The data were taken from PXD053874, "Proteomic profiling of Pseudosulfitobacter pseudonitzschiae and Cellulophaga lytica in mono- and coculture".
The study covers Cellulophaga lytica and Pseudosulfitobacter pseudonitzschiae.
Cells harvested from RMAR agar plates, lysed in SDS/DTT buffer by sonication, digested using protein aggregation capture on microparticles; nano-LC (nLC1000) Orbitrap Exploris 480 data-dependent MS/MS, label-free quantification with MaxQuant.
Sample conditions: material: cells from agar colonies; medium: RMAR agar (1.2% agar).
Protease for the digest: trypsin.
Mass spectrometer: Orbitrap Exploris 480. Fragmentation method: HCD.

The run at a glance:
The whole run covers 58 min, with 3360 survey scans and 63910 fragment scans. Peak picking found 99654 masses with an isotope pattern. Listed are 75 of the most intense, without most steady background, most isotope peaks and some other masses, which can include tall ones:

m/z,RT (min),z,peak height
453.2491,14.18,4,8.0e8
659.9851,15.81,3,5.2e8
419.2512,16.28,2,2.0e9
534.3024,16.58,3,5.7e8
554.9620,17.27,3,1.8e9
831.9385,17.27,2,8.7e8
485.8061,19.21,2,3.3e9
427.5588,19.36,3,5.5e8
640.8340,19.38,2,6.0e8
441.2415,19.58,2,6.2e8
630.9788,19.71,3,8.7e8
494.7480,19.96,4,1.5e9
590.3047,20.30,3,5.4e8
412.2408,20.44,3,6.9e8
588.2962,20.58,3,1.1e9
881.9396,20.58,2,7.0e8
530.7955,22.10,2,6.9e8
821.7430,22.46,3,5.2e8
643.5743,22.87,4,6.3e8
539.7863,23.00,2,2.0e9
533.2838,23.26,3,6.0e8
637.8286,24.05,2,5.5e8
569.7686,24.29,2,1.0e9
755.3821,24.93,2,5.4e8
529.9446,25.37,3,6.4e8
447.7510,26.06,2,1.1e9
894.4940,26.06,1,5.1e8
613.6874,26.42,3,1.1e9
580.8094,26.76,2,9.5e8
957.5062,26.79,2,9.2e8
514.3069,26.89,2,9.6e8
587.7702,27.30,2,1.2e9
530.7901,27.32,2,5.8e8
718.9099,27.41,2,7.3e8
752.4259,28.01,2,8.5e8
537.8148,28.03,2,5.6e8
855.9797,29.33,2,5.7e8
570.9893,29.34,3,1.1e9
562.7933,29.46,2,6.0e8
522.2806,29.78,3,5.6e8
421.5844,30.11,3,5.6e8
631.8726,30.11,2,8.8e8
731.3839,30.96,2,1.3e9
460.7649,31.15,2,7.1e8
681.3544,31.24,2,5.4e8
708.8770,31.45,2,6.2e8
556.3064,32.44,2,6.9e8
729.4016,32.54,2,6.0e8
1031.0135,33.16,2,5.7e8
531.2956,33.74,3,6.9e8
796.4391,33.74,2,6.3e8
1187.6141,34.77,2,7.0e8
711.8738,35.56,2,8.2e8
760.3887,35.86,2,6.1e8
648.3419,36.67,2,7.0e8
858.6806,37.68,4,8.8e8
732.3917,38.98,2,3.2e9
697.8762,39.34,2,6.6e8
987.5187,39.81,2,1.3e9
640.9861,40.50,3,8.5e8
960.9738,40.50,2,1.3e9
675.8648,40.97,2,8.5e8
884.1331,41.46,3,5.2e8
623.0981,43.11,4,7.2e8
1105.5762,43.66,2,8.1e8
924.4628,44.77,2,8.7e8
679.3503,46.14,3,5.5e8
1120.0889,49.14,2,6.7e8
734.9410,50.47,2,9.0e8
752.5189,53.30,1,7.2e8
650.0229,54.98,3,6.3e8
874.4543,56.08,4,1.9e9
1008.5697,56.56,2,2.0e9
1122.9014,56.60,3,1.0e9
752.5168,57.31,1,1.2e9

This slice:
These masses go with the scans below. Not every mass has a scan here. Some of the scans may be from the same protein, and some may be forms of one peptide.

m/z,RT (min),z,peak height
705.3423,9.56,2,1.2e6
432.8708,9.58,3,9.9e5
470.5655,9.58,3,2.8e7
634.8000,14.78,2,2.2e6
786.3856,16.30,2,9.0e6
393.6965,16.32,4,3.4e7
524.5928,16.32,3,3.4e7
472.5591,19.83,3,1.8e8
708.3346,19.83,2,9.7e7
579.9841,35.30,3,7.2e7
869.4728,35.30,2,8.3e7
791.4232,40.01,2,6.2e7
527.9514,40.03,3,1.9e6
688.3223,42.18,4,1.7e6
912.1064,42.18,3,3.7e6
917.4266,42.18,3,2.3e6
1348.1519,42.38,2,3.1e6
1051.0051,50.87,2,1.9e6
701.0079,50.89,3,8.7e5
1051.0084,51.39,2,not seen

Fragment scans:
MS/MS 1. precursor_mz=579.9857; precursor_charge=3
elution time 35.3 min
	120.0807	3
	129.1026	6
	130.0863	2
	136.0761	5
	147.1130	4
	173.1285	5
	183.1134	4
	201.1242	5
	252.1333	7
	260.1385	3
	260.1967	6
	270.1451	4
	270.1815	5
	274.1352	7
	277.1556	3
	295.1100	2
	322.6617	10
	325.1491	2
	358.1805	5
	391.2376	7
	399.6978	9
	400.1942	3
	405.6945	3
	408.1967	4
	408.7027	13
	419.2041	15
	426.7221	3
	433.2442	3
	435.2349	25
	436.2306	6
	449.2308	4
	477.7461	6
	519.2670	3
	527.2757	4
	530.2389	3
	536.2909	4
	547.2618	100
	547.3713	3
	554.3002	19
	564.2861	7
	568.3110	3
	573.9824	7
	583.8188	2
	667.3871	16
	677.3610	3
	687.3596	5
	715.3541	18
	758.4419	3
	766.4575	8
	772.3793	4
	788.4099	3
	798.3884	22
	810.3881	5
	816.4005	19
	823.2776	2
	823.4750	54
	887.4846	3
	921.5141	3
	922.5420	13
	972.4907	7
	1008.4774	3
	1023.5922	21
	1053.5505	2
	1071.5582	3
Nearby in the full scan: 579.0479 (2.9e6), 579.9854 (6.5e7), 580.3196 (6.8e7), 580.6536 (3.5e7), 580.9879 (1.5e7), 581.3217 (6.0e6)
Matched peaks: 147.1130 = y1 | 260.1967 = y2 | 391.2376 = y3 | 554.3002 = y4 | 667.3871 = y5 | 766.4575 = y6 | 823.4750 = y7 | 922.5420 = y8 | 1023.5922 = y9 | 419.2041 = b3 | 547.2618 = b4 | 274.1352 = b4²⁺ | 322.6617 = b5²⁺ | 715.3541 = b6 | 358.1805 = b6²⁺ | 816.4005 = b7 | 408.7027 = b7²⁺ | 972.4907 = b9 | 1071.5582 = b10 | 129.1026 = y1-H2O | 130.0863 = y1-NH3 | 536.2909 = y4-H2O | 530.2389 = b4-NH3 | 798.3884 = b7-H2O | 399.6978 = b7-H2O²⁺ | 400.1942 = b7-NH3²⁺ | 449.2308 = b8-H2O²⁺ | 477.7461 = b9-H2O²⁺ | 1053.5505 = b10-H2O | 527.2757 = b10-H2O²⁺ | 583.8188 = b11-H2O²⁺ | 519.2670 = a4 | 687.3596 = a6 | 788.4099 = a7 | 573.9824 = p-H2O³⁺ | 173.1285 = int(TV-CO) | 183.1134 = int(TV-H2O) | 201.1242 = int(TV) | 252.1333 = int(PAT-H2O) | 270.1451 = int(PAT) | 270.1815 = int(GVI) | 277.1556 = int(IY) | 295.1100 = int(YM) | 408.1967 = int(IYM) | 433.2442 = int(GVIY) | 120.0807 = imm F | 136.0761 = imm Y
Proposed peptides:
1. RFDQPATVGVIYMLK	very high, 99%

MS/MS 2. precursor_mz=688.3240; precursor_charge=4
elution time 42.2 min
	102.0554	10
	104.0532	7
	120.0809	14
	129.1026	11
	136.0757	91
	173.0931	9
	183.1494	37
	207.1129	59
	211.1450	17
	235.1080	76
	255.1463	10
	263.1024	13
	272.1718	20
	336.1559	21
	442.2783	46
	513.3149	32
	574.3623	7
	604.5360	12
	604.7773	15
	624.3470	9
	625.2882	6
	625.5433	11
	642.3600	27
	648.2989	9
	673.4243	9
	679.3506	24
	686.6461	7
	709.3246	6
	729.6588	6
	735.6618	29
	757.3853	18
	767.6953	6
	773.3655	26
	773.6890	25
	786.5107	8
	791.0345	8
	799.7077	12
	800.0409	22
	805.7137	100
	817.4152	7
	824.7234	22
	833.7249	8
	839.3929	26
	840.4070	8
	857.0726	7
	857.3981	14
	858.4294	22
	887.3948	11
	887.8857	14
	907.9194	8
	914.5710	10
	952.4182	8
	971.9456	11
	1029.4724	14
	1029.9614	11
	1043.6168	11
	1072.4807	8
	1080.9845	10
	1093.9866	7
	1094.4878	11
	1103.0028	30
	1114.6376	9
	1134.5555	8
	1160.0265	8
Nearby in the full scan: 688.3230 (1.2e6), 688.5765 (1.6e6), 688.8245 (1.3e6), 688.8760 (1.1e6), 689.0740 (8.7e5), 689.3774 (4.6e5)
Matched peaks: 272.1718 = y2 | 442.2783 = y4 | 513.3149 = y5 | 642.3600 = y6 | 757.3853 = y7 | 858.4294 = y8 | 857.3981 = y15²⁺ | 907.9194 = y16²⁺ | 971.9456 = y18²⁺ | 1029.4724 = y19²⁺ | 1103.0028 = y20²⁺ | 604.5360 = y22⁴⁺ | 235.1080 = b2 | 336.1559 = b3 | 255.1463 = y2-NH3 | 624.3470 = y6-H2O | 1093.9866 = y20-H2O²⁺ | 1094.4878 = y20-NH3²⁺ | 207.1129 = a2 | 173.0931 = int(AT) | 183.1494 = int(PI-CO) | 211.1450 = int(PI) | 263.1024 = int(FD) | 102.0554 = imm E | 120.0809 = imm F | 136.0757 = imm Y
Proposed peptides:
1. YATPIFDGATLEQINGYTDEAGIPR, carrying a potassium ion in place of a proton (+37.956 Da) at an undetermined site	high, 90%

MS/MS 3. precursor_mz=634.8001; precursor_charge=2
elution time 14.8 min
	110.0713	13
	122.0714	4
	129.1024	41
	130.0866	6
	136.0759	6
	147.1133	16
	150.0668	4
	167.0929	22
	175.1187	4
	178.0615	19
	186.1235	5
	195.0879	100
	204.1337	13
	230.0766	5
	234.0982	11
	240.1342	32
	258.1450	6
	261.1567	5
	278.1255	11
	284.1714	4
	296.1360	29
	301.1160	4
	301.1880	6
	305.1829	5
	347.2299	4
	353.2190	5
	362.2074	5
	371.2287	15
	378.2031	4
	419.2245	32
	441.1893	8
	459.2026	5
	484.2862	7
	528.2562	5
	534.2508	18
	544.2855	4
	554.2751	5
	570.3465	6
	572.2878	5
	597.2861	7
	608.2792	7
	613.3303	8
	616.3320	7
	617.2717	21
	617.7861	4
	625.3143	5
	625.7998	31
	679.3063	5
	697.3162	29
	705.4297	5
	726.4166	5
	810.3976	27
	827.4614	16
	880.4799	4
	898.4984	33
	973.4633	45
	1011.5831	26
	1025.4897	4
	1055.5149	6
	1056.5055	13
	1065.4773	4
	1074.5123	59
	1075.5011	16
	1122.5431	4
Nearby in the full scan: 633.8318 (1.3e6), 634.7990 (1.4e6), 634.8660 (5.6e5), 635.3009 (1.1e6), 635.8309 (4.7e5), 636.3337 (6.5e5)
Matched peaks: 147.1133 = y1 | 204.1337 = y2 | 305.1829 = y3 | 362.2074 = y4 | 419.2245 = y5 | 534.2508 = y6 | 697.3162 = y7 | 810.3976 = y8 | 973.4633 = y9 | 1074.5123 = y10 | 195.0879 = b2 | 296.1360 = b3 | 459.2026 = b4 | 572.2878 = b5 | 1065.4773 = b10 | 129.1024 = y1-H2O | 130.0866 = y1-NH3 | 186.1235 = y2-H2O | 679.3063 = y7-H2O | 1056.5055 = y10-H2O | 597.2861 = y11-H2O²⁺ | 278.1255 = b3-H2O | 441.1893 = b4-H2O | 554.2751 = b5-H2O | 167.0929 = a2 | 544.2855 = a5 | 625.7998 = p-H2O²⁺ | 230.0766 = int(DGG) | 378.2031 = int(TYL) | 110.0713 = imm H | 136.0759 = imm Y
Proposed peptides:
1. GHTYLYDGGTGK	very high, 99%

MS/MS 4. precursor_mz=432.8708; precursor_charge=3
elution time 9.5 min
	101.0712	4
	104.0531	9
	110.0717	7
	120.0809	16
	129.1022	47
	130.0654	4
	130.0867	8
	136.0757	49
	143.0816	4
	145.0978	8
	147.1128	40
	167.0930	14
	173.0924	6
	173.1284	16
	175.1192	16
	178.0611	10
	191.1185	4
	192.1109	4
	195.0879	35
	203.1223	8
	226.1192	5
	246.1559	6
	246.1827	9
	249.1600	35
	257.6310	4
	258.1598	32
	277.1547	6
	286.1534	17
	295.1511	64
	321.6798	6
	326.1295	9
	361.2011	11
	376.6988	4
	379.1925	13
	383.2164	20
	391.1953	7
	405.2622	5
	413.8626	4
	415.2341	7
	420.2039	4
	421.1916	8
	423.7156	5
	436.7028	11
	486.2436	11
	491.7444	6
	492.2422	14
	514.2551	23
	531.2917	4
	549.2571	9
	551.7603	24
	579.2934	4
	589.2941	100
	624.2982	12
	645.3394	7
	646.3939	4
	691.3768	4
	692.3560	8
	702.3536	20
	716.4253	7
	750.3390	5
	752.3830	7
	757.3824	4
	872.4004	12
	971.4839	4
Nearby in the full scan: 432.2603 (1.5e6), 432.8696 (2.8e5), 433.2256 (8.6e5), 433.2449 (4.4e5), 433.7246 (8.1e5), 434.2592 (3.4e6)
Matched peaks: 175.1192 = y1 | 246.1559 = y2 | 383.2164 = y3 | 192.1109 = y3²⁺ | 514.2551 = y4 | 257.6310 = y4²⁺ | 321.6798 = y5²⁺ | 757.3824 = y6 | 379.1925 = y6²⁺ | 872.4004 = y7 | 436.7028 = y7²⁺ | 971.4839 = y8 | 486.2436 = y8²⁺ | 551.7603 = y9²⁺ | 413.8626 = y10³⁺ | 195.0879 = b2 | 326.1295 = b3 | 167.0930 = a2 | 104.0531 = imm M | 110.0717 = imm H
Proposed peptides:
1. GHMVDDKMHAR	very high, 99%

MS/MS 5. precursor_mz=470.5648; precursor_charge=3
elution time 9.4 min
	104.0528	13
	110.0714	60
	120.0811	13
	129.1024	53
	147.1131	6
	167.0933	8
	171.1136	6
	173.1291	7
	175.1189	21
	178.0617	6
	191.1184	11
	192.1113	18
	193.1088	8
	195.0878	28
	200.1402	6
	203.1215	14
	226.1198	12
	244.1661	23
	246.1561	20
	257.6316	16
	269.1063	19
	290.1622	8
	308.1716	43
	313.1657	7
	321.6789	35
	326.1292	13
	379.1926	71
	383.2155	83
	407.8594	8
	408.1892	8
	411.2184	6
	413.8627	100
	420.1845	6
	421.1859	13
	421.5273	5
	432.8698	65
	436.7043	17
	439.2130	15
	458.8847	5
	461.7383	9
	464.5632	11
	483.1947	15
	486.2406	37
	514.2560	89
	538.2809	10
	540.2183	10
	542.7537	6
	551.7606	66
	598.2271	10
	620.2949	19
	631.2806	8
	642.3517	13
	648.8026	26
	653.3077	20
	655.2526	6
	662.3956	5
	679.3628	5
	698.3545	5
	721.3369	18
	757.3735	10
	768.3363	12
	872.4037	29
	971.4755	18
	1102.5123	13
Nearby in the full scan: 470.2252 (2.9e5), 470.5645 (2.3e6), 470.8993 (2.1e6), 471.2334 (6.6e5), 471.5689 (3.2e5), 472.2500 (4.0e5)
Against scan 4, the neutral mass is about 113.08 Da heavier. The two peak together, so the shorter may have broken off the longer in the ion source. Shared peaks include scan 4's y6, y6²⁺, y7, y7²⁺, y8, y8²⁺, y9²⁺ and y10³⁺. Moved by the same mass: scan 4's b2 to 308.1716 (b3 here), b3 to 439.2130 (b4 here).
Matched peaks: 175.1189 = y1 | 246.1561 = y2 | 383.2155 = y3 | 192.1113 = y3²⁺ | 514.2560 = y4 | 257.6316 = y4²⁺ | 642.3517 = y5 | 321.6789 = y5²⁺ | 757.3735 = y6 | 379.1926 = y6²⁺ | 872.4037 = y7 | 436.7043 = y7²⁺ | 971.4755 = y8 | 486.2406 = y8²⁺ | 1102.5123 = y9 | 551.7606 = y9²⁺ | 620.2949 = y10²⁺ | 413.8627 = y10³⁺ | 648.8026 = y11²⁺ | 432.8698 = y11³⁺ | 171.1136 = b2 | 308.1716 = b3 | 439.2130 = b4 | 538.2809 = b5 | 653.3077 = b6 | 768.3363 = b7 | 313.1657 = y5-NH3²⁺ | 542.7537 = y9-H2O²⁺ | 290.1622 = b3-H2O | 411.2184 = a4 | 464.5632 = p-H2O³⁺ | 167.0933 = int(GH-CO) | 195.0878 = int(GH) | 269.1063 = int(HM) | 326.1292 = int(GHM) | 104.0528 = imm M | 110.0714 = imm H
Proposed peptides:
1. LGHMVDDKMHAR	very high, 99%

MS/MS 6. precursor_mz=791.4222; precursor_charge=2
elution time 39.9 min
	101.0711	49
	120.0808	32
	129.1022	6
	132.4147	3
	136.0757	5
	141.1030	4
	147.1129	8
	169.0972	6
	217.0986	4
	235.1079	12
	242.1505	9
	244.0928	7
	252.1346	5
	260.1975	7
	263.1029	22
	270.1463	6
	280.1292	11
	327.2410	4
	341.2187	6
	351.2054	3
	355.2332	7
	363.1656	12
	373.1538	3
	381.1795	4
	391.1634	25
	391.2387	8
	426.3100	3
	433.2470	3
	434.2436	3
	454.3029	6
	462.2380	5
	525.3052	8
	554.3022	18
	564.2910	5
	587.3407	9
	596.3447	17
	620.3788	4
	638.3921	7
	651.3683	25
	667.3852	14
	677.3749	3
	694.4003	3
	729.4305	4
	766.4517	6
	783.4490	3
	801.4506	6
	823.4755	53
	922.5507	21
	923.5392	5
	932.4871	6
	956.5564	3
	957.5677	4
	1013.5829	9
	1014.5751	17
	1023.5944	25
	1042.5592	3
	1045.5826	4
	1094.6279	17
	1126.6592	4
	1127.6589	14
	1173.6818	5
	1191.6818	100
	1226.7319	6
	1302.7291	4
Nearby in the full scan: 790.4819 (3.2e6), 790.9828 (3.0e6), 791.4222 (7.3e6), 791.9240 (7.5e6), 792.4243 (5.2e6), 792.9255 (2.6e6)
Against scan 1, the neutral mass is about 156.11 Da lighter. The peaks in common include that scan's y2, y3, y4, y5, y6, y7, y8 and y9. Moved by the same mass: scan 1's b3 to 263.1029 (b2 here), b4 to 391.1634 (b3 here).
Matched peaks: 147.1129 = y1 | 260.1975 = y2 | 391.2387 = y3 | 554.3022 = y4 | 667.3852 = y5 | 766.4517 = y6 | 823.4755 = y7 | 922.5507 = y8 | 1023.5944 = y9 | 1094.6279 = y10 | 1191.6818 = y11 | 596.3447 = y11²⁺ | 263.1029 = b2 | 391.1634 = b3 | 129.1022 = y1-H2O | 1173.6818 = y11-H2O | 587.3407 = y11-H2O²⁺ | 651.3683 = y12-H2O²⁺ | 373.1538 = b3-H2O | 235.1079 = a2 | 363.1656 = a3 | 141.1030 = int(PA-CO) | 169.0972 = int(PA) | 244.0928 = int(DQ) | 252.1346 = int(PAT-H2O) | 270.1463 = int(PAT) | 433.2470 = int(GVIY) | 525.3052 = int(PATVGV) | 101.0711 = imm Q | 120.0808 = imm F | 136.0757 = imm Y
Proposed peptides:
1. FDQPATVGVIYMLK	very high, 99%

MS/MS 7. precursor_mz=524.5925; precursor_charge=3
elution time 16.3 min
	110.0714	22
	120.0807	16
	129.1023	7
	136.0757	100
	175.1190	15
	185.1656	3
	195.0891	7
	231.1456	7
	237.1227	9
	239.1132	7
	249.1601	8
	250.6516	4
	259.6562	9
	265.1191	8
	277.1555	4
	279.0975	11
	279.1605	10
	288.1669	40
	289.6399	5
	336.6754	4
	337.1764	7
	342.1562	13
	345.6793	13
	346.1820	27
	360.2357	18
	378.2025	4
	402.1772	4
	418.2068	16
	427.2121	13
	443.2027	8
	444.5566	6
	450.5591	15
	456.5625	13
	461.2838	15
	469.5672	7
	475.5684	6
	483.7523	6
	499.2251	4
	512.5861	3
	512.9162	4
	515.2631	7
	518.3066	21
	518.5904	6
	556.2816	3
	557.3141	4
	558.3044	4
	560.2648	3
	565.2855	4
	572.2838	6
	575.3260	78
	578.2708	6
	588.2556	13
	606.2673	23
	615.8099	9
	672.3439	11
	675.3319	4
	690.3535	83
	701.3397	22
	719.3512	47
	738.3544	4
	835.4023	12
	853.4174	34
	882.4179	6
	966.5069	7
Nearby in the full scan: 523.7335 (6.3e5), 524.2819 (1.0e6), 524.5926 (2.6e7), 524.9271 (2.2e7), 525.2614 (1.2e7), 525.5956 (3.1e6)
Matched peaks: 175.1190 = y1 | 360.2357 = y3 | 461.2838 = y4 | 231.1456 = y4²⁺ | 518.3066 = y5 | 259.6562 = y5²⁺ | 575.3260 = y6 | 288.1669 = y6²⁺ | 690.3535 = y7 | 345.6793 = y7²⁺ | 853.4174 = y8 | 427.2121 = y8²⁺ | 966.5069 = y9 | 483.7523 = y9²⁺ | 565.2855 = y10²⁺ | 615.8099 = y11²⁺ | 456.5625 = y12³⁺ | 475.5684 = y13³⁺ | 342.1562 = b3 | 443.2027 = b4 | 606.2673 = b5 | 719.3512 = b6 | 882.4179 = b7 | 499.2251 = b8²⁺ | 250.6516 = y5-H2O²⁺ | 557.3141 = y6-H2O | 558.3044 = y6-NH3 | 279.1605 = y6-H2O²⁺ | 672.3439 = y7-H2O | 336.6754 = y7-H2O²⁺ | 835.4023 = y8-H2O | 418.2068 = y8-H2O²⁺ | 556.2816 = y10-H2O²⁺ | 675.3319 = y12-H2O²⁺ | 588.2556 = b5-H2O | 701.3397 = b6-H2O | 578.2708 = a5 | 518.5904 = p-H2O³⁺ | 195.0891 = int(GH) | 237.1227 = int(TY-CO) | 239.1132 = int(HT) | 249.1601 = int(YL-CO) | 265.1191 = int(TY) | 277.1555 = int(YL) | 279.0975 = int(YD) | 378.2025 = int(TYL) | 402.1772 = int(HTY) | 515.2631 = int(HTYL) | 110.0714 = imm H | 120.0807 = imm F | 136.0757 = imm Y
Proposed peptides:
1. FGHTYLYDGGTGKR	very high, 99%

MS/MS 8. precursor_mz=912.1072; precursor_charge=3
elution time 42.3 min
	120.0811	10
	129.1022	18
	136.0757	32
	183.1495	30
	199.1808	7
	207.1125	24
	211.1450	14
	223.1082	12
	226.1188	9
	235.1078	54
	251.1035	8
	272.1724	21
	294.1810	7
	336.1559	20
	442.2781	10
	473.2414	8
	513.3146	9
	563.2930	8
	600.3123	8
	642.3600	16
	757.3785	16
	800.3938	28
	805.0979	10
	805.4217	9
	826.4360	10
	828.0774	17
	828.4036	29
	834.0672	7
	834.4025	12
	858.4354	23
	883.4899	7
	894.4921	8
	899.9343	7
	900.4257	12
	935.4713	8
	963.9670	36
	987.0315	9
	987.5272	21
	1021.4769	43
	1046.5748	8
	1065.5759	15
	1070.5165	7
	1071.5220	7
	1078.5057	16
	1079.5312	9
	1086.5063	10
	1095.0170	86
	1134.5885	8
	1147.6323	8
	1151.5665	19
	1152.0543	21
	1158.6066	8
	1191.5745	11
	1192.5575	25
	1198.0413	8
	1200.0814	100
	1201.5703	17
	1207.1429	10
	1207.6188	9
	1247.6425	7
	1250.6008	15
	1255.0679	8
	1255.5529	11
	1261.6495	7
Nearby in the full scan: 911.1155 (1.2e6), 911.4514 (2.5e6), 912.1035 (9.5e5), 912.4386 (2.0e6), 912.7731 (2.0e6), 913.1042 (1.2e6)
Compared with scan 2, this peptide measures about 15.97 Da lighter. The peaks in common include scan 2's b2, b3, y2, y4, y5, y6, y7 and y8. Moved by the same mass, divided by the ion's charge: scan 2's y16²⁺ to 899.9343, y18²⁺ to 963.9670, y20²⁺ to 1095.0170.
Matched peaks: 272.1724 = y2 | 442.2781 = y4 | 513.3146 = y5 | 642.3600 = y6 | 757.3785 = y7 | 858.4354 = y8 | 1078.5057 = y10 | 1192.5575 = y11 | 899.9343 = y16²⁺ | 963.9670 = y18²⁺ | 1095.0170 = y20²⁺ | 1151.5665 = y21²⁺ | 1200.0814 = y22²⁺ | 800.3938 = y22³⁺ | 1250.6008 = y23²⁺ | 834.0672 = y23³⁺ | 235.1078 = b2 | 336.1559 = b3 | 1086.5063 = y20-NH3²⁺ | 1191.5745 = y22-NH3²⁺ | 207.1125 = a2 | 183.1495 = int(PI-CO) | 211.1450 = int(PI) | 473.2414 = int(PIFD) | 120.0811 = imm F | 136.0757 = imm Y | 834.4025 = y23³⁺ M+1
Proposed peptides:
1. YATPIFDGATLEQINGYTDEAGIPR and a sodium ion in place of a proton (+21.982 Da), position not fixed by the fragments	high, 90%

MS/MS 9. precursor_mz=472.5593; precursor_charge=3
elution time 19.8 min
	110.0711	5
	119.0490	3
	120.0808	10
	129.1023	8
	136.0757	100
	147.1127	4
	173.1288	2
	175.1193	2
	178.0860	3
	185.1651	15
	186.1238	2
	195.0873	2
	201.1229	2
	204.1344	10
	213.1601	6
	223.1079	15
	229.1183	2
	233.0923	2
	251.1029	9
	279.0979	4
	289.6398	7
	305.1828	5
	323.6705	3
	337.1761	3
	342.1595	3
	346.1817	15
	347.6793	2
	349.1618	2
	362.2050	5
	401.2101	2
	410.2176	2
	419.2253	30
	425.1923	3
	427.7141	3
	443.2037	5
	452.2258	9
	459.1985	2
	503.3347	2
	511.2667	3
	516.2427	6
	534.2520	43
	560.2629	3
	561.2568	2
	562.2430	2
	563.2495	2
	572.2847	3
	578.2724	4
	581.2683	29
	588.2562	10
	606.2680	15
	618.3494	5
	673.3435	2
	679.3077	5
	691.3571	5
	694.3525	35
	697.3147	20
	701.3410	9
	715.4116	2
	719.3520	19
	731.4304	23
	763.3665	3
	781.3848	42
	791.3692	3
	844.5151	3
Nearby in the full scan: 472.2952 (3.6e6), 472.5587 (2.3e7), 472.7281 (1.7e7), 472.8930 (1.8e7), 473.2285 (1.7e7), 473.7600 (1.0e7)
Compared with scan 3, the neutral mass is about 147.07 Da heavier. Recurring here: scan 3's y1, y2, y3, y4, y5, y6 and y7. Shifted by that mass: scan 3's b2 to 342.1595 (b3 here), b3 to 443.2037 (b4 here), b4 to 606.2680 (b5 here), b5 to 719.3520 (b6 here).
Matched peaks: 147.1127 = y1 | 204.1344 = y2 | 305.1828 = y3 | 362.2050 = y4 | 419.2253 = y5 | 534.2520 = y6 | 697.3147 = y7 | 349.1618 = y7²⁺ | 342.1595 = b3 | 443.2037 = b4 | 606.2680 = b5 | 719.3520 = b6 | 129.1023 = y1-H2O | 186.1238 = y2-H2O | 401.2101 = y5-H2O | 516.2427 = y6-H2O | 679.3077 = y7-H2O | 425.1923 = b4-H2O | 588.2562 = b5-H2O | 701.3410 = b6-H2O | 578.2724 = a5 | 691.3571 = a6 | 195.0873 = int(GH) | 279.0979 = int(YD) | 459.1985 = int(GHTY) | 110.0711 = imm H | 120.0808 = imm F | 136.0757 = imm Y
Proposed peptides:
1. FGHTYLYDGGTGK	very high, 99%
Looks chimeric with: YSIENYR/2 at m/z 472.73, with 175.1193 = y1 | 251.1029 = b2 | 452.2258 = y3 | 581.2683 = y4 | 694.3525 = y5 | 781.3848 = y6

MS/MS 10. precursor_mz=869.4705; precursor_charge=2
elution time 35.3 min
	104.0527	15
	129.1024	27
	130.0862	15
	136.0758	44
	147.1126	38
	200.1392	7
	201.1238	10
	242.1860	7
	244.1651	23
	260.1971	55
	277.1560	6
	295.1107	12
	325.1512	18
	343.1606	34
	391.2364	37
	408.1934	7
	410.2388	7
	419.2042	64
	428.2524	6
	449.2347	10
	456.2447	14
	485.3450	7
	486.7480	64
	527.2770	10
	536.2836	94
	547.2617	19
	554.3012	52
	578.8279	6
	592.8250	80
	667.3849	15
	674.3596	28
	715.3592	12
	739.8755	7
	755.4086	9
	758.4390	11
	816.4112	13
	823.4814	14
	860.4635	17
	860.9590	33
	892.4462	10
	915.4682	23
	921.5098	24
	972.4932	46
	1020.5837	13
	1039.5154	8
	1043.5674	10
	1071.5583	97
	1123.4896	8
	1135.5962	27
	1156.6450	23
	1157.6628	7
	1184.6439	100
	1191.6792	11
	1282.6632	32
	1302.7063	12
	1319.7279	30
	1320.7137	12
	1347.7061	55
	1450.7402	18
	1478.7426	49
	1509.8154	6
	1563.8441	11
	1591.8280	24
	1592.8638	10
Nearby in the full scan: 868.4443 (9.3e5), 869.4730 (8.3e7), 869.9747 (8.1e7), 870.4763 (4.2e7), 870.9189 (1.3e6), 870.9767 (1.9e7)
The same neutral mass as scan 1, in a different charge state and at about the same time. Recurring here: scan 1's b9, b10, y1, y2, y3, y4, y5 and y7.
Matched peaks: 147.1126 = y1 | 260.1971 = y2 | 391.2364 = y3 | 554.3012 = y4 | 667.3849 = y5 | 823.4814 = y7 | 1191.6792 = y11 | 1319.7279 = y12 | 419.2042 = b3 | 547.2617 = b4 | 715.3592 = b6 | 915.4682 = b8 | 972.4932 = b9 | 486.7480 = b9²⁺ | 1071.5583 = b10 | 536.2836 = b10²⁺ | 1184.6439 = b11 | 592.8250 = b11²⁺ | 1347.7061 = b12 | 674.3596 = b12²⁺ | 1478.7426 = b13 | 739.8755 = b13²⁺ | 1591.8280 = b14 | 129.1024 = y1-H2O | 130.0862 = y1-NH3 | 242.1860 = y2-H2O | 1302.7063 = y12-NH3 | 449.2347 = b8-H2O²⁺ | 527.2770 = b10-H2O²⁺ | 1043.5674 = a10 | 1156.6450 = a11 | 1563.8441 = a14 | 860.4635 = p-H2O²⁺ | 860.9590 = p-NH3²⁺ | 201.1238 = int(TV) | 277.1560 = int(IY) | 295.1107 = int(YM) | 408.1934 = int(IYM) | 104.0527 = imm M | 136.0758 = imm Y
Proposed peptides:
1. RFDQPATVGVIYMLK	very high, 99%
Looks chimeric with: EVNLFDVYTGDKLPK/2 at m/z 869.46, with 244.1651 = y2 | 343.1606 = b3 | 456.2447 = b4 | 485.3450 = y4 | 758.4390 = y7 | 921.5098 = y8 | 1135.5962 = y10 | 1282.6632 = y11

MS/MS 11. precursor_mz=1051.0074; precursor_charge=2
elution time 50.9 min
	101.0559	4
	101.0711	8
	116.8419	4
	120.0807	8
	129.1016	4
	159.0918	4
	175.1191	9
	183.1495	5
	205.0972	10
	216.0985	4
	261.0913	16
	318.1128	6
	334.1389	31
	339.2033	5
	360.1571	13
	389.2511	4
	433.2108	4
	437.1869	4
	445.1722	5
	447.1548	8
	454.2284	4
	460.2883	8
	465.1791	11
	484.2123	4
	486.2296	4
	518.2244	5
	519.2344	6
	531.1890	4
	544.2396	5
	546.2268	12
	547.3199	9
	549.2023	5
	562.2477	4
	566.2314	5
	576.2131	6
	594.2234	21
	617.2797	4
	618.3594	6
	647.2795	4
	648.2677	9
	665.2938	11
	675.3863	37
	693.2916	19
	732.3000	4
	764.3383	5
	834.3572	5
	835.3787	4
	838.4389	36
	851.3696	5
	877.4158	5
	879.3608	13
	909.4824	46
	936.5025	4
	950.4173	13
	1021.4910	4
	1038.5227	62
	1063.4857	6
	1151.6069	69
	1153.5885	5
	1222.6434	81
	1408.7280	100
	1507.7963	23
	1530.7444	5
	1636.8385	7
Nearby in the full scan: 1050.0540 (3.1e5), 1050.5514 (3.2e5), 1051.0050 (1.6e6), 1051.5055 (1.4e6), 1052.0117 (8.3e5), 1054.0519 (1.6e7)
Matched peaks: 175.1191 = y1 | 389.2511 = y3 | 460.2883 = y4 | 547.3199 = y5 | 618.3594 = y6 | 675.3863 = y7 | 838.4389 = y8 | 909.4824 = y9 | 1038.5227 = y10 | 1151.6069 = y11 | 1222.6434 = y12 | 1408.7280 = y13 | 1507.7963 = y14 | 1636.8385 = y15 | 205.0972 = b2 | 334.1389 = b3 | 465.1791 = b4 | 594.2234 = b5 | 693.2916 = b6 | 879.3608 = b7 | 950.4173 = b8 | 1063.4857 = b9 | 1021.4910 = y10-NH3 | 576.2131 = b5-H2O | 437.1869 = a4 | 566.2314 = a5 | 665.2938 = a6 | 216.0985 = int(GAS) | 261.0913 = int(EM) | 318.1128 = int(GEM) | 360.1571 = int(MEV) | 447.1548 = int(GEME) | 120.0807 = imm F | 159.0918 = imm W
Proposed peptides:
1. FGEMEVWALEAYGASATLR	very high, 99%

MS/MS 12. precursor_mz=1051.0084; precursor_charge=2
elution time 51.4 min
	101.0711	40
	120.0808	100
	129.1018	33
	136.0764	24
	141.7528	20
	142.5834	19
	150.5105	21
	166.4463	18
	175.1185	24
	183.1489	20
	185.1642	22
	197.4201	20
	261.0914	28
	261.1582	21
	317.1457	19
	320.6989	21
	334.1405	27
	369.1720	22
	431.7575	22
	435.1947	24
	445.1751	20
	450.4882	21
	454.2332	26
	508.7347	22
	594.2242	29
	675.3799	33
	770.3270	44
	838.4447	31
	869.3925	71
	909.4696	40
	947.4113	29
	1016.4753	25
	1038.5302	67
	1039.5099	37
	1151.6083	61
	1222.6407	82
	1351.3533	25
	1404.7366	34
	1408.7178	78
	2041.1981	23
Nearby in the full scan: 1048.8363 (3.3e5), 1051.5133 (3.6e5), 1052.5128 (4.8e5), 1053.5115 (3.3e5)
Same precursor as scan 11. Recurring here: scan 11's y1, y7, y8, y9, y10, y11, y12 and y13.
Matched peaks: 175.1185 = y1 | 675.3799 = y7 | 838.4447 = y8 | 909.4696 = y9 | 1038.5302 = y10 | 1151.6083 = y11 | 1222.6407 = y12 | 1408.7178 = y13 | 334.1405 = b3 | 594.2242 = b5 | 261.0914 = int(EM) | 120.0808 = imm F | 136.0764 = imm Y
Proposed peptides:
1. FGEMEVWALEAYGASATLR	very high, 99%

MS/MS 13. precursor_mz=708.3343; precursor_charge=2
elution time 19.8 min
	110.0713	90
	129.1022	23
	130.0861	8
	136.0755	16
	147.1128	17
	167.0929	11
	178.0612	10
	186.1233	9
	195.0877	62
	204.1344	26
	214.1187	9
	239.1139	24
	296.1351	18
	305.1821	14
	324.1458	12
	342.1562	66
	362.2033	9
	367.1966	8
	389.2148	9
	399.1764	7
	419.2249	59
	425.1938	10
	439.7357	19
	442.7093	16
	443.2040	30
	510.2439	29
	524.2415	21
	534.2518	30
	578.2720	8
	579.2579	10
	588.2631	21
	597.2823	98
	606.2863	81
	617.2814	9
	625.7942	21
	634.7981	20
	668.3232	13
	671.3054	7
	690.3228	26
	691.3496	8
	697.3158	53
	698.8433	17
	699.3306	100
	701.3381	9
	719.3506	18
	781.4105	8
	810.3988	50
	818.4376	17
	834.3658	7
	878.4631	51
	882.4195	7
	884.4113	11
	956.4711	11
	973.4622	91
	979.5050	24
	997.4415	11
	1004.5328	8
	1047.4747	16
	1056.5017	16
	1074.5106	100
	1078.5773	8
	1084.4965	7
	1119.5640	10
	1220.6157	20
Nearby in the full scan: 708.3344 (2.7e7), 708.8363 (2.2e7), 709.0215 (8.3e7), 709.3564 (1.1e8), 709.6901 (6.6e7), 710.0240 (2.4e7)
Same neutral mass as scan 9, at another charge and at about the same time. Shared peaks include scan 9's b6, y1, y2, y3, y4, y5, y6 and y7.
Matched peaks: 147.1128 = y1 | 204.1344 = y2 | 305.1821 = y3 | 362.2033 = y4 | 419.2249 = y5 | 534.2518 = y6 | 697.3158 = y7 | 810.3988 = y8 | 973.4622 = y9 | 1074.5106 = y10 | 606.2863 = y11²⁺ | 634.7981 = y12²⁺ | 342.1562 = b3 | 443.2040 = b4 | 719.3506 = b6 | 882.4195 = b7 | 997.4415 = b8 | 129.1022 = y1-H2O | 130.0861 = y1-NH3 | 186.1233 = y2-H2O | 1056.5017 = y10-H2O | 597.2823 = y11-H2O²⁺ | 625.7942 = y12-H2O²⁺ | 324.1458 = b3-H2O | 425.1938 = b4-H2O | 701.3381 = b6-H2O | 699.3306 = p-H2O²⁺ | 167.0929 = int(GH-CO) | 195.0877 = int(GH) | 239.1139 = int(HT) | 296.1351 = int(GHT) | 110.0713 = imm H | 136.0755 = imm Y
Proposed peptides:
1. FGHTYLYDGGTGK	very high, 99%
Looks chimeric with: VNPHHGGQGYVTPIDSVGYK/3 at m/z 709.02, with 214.1187 = b2 | 367.1966 = y3 | 668.3232 = y6 | 781.4105 = y7 | 878.4631 = y8 | 884.4113 = b9 | 979.5050 = y9 | 1047.4747 = b10 | 1078.5773 = y10

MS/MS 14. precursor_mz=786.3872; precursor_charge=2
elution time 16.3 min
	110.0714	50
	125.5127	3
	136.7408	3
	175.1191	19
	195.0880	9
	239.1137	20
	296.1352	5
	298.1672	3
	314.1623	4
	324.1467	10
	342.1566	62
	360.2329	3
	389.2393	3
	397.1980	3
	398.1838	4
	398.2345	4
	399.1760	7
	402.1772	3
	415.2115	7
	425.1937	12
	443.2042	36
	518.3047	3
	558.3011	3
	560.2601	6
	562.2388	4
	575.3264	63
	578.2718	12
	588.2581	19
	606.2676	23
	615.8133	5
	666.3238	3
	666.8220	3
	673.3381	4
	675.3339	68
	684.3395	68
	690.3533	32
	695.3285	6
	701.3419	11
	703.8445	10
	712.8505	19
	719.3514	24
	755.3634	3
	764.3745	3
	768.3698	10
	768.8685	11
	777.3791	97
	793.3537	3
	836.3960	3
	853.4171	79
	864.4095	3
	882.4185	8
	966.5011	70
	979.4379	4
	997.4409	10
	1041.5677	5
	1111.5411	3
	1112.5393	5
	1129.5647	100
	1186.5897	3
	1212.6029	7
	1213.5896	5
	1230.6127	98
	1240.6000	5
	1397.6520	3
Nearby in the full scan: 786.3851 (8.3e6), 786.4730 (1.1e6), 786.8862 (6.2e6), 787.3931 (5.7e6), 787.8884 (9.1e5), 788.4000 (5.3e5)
The same neutral mass as scan 7, at another charge and at about the same time. Recurring here: that scan's y1, y3, y5, y6, y7, y8, y9 and y11²⁺.
Matched peaks: 175.1191 = y1 | 360.2329 = y3 | 518.3047 = y5 | 575.3264 = y6 | 690.3533 = y7 | 853.4171 = y8 | 966.5011 = y9 | 1129.5647 = y10 | 1230.6127 = y11 | 615.8133 = y11²⁺ | 684.3395 = y12²⁺ | 712.8505 = y13²⁺ | 342.1566 = b3 | 443.2042 = b4 | 606.2676 = b5 | 719.3514 = b6 | 882.4185 = b7 | 997.4409 = b8 | 1397.6520 = b13 | 558.3011 = y6-NH3 | 836.3960 = y8-NH3 | 1112.5393 = y10-NH3 | 1212.6029 = y11-H2O | 1213.5896 = y11-NH3 | 675.3339 = y12-H2O²⁺ | 703.8445 = y13-H2O²⁺ | 324.1467 = b3-H2O | 425.1937 = b4-H2O | 588.2581 = b5-H2O | 701.3419 = b6-H2O | 864.4095 = b7-H2O | 979.4379 = b8-H2O | 314.1623 = a3 | 415.2115 = a4 | 578.2718 = a5 | 777.3791 = p-H2O²⁺ | 195.0880 = int(GH) | 239.1137 = int(HT) | 296.1352 = int(GHT) | 402.1772 = int(HTY) | 110.0714 = imm H
Proposed peptides:
1. FGHTYLYDGGTGKR	very high, 99%

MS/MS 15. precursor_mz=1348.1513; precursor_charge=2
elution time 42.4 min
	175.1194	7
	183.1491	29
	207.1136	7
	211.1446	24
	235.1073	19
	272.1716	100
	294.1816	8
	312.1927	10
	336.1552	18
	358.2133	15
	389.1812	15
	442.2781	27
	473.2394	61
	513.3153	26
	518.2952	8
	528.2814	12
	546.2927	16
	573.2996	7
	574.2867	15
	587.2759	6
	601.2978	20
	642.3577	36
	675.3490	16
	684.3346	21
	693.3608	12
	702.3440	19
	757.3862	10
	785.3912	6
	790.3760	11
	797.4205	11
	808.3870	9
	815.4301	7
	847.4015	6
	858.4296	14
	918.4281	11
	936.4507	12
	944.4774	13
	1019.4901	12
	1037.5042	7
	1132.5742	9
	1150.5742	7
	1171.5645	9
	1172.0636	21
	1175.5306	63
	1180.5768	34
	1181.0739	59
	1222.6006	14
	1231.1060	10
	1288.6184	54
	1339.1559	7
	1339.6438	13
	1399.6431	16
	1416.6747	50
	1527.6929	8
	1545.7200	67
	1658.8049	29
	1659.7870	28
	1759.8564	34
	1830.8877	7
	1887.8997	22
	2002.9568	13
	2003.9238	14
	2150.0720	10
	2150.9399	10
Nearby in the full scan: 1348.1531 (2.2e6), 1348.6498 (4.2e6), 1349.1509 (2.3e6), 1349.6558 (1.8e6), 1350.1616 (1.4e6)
Compared with scan 8, the neutral mass is about 39.01 Da lighter. Shared peaks include that scan's b2, b3, y2, y4, y5, y6, y7 and y8. Moved by the same mass, divided by the ion's charge: that scan's y22²⁺ to 1180.5768, y23²⁺ to 1231.1060.
Matched peaks: 175.1194 = y1 | 272.1716 = y2 | 442.2781 = y4 | 513.3153 = y5 | 642.3577 = y6 | 757.3862 = y7 | 858.4296 = y8 | 1175.5306 = y11 | 1288.6184 = y12 | 1416.6747 = y13 | 1545.7200 = y14 | 1658.8049 = y15 | 1759.8564 = y16 | 1830.8877 = y17 | 1887.8997 = y18 | 2002.9568 = y19 | 1180.5768 = y22²⁺ | 1231.1060 = y23²⁺ | 235.1073 = b2 | 336.1552 = b3 | 546.2927 = b5 | 693.3608 = b6 | 808.3870 = b7 | 936.4507 = b9 | 1037.5042 = b10 | 1150.5742 = b11 | 1399.6431 = y13-NH3 | 1527.6929 = y14-H2O | 1171.5645 = y22-H2O²⁺ | 1172.0636 = y22-NH3²⁺ | 528.2814 = b5-H2O | 675.3490 = b6-H2O | 790.3760 = b7-H2O | 847.4015 = b8-H2O | 918.4281 = b9-H2O | 1019.4901 = b10-H2O | 1132.5742 = b11-H2O | 207.1136 = a2 | 518.2952 = a5 | 1339.1559 = p-H2O²⁺ | 1339.6438 = p-NH3²⁺ | 183.1491 = int(PI-CO) | 211.1446 = int(PI) | 294.1816 = int(TPI-H2O) | 312.1927 = int(TPI) | 358.2133 = int(PIF) | 473.2394 = int(PIFD) | 601.2978 = int(PIFDGA) | 1181.0739 = y22²⁺ M+1
Proposed peptides:
1. YATPIFDGATLEQIN(-nh3)GYTDEAGIPR	moderate, 70%

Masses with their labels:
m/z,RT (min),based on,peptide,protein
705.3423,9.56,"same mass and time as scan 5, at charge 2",LGHMVDDKMHAR,rpoB
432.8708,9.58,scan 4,GHMVDDKMHAR,rpoB
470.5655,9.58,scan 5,LGHMVDDKMHAR,rpoB
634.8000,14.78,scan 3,GHTYLYDGGTGK,rpoB
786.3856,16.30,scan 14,FGHTYLYDGGTGKR,rpoB
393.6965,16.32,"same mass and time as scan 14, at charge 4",FGHTYLYDGGTGKR,rpoB
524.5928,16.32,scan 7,FGHTYLYDGGTGKR,rpoB
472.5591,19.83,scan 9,FGHTYLYDGGTGK,rpoB
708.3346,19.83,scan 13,FGHTYLYDGGTGK,rpoB
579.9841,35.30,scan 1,RFDQPATVGVIYMLK,rpoB
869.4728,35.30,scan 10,RFDQPATVGVIYMLK,rpoB
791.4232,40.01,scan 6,FDQPATVGVIYMLK,rpoB
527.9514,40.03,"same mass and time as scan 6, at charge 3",FDQPATVGVIYMLK,rpoB
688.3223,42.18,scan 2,YATPIFDGATLEQINGYTDEAGIPR + a potassium ion in place of a proton (+37.956 Da) (site open),rpoB
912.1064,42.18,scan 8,YATPIFDGATLEQINGYTDEAGIPR with a sodium ion in place of a proton (+21.982 Da) (unlocalised),rpoB
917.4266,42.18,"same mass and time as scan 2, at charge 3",YATPIFDGATLEQINGYTDEAGIPR with a potassium ion in place of a proton (+37.956 Da); the site is not settled,rpoB
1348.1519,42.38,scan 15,YATPIFDGATLEQIN(-nh3)GYTDEAGIPR (uncertain),"rpoB, if the peptide is right"
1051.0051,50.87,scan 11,FGEMEVWALEAYGASATLR,rpoB
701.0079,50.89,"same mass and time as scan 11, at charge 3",FGEMEVWALEAYGASATLR,rpoB
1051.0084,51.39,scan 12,FGEMEVWALEAYGASATLR,rpoB

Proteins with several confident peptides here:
- Scans 1, 2, 3, 4, 5, 6, 7, 8, 9, 10, 11, 12, 13 and 14: 9 peptides of DNA-directed RNA polymerase subunit beta (rpoB, F0RA30). These scans cover residues 1110-1174 and 1198-1216 of its 1269 residues. Scan 15 may belong here too.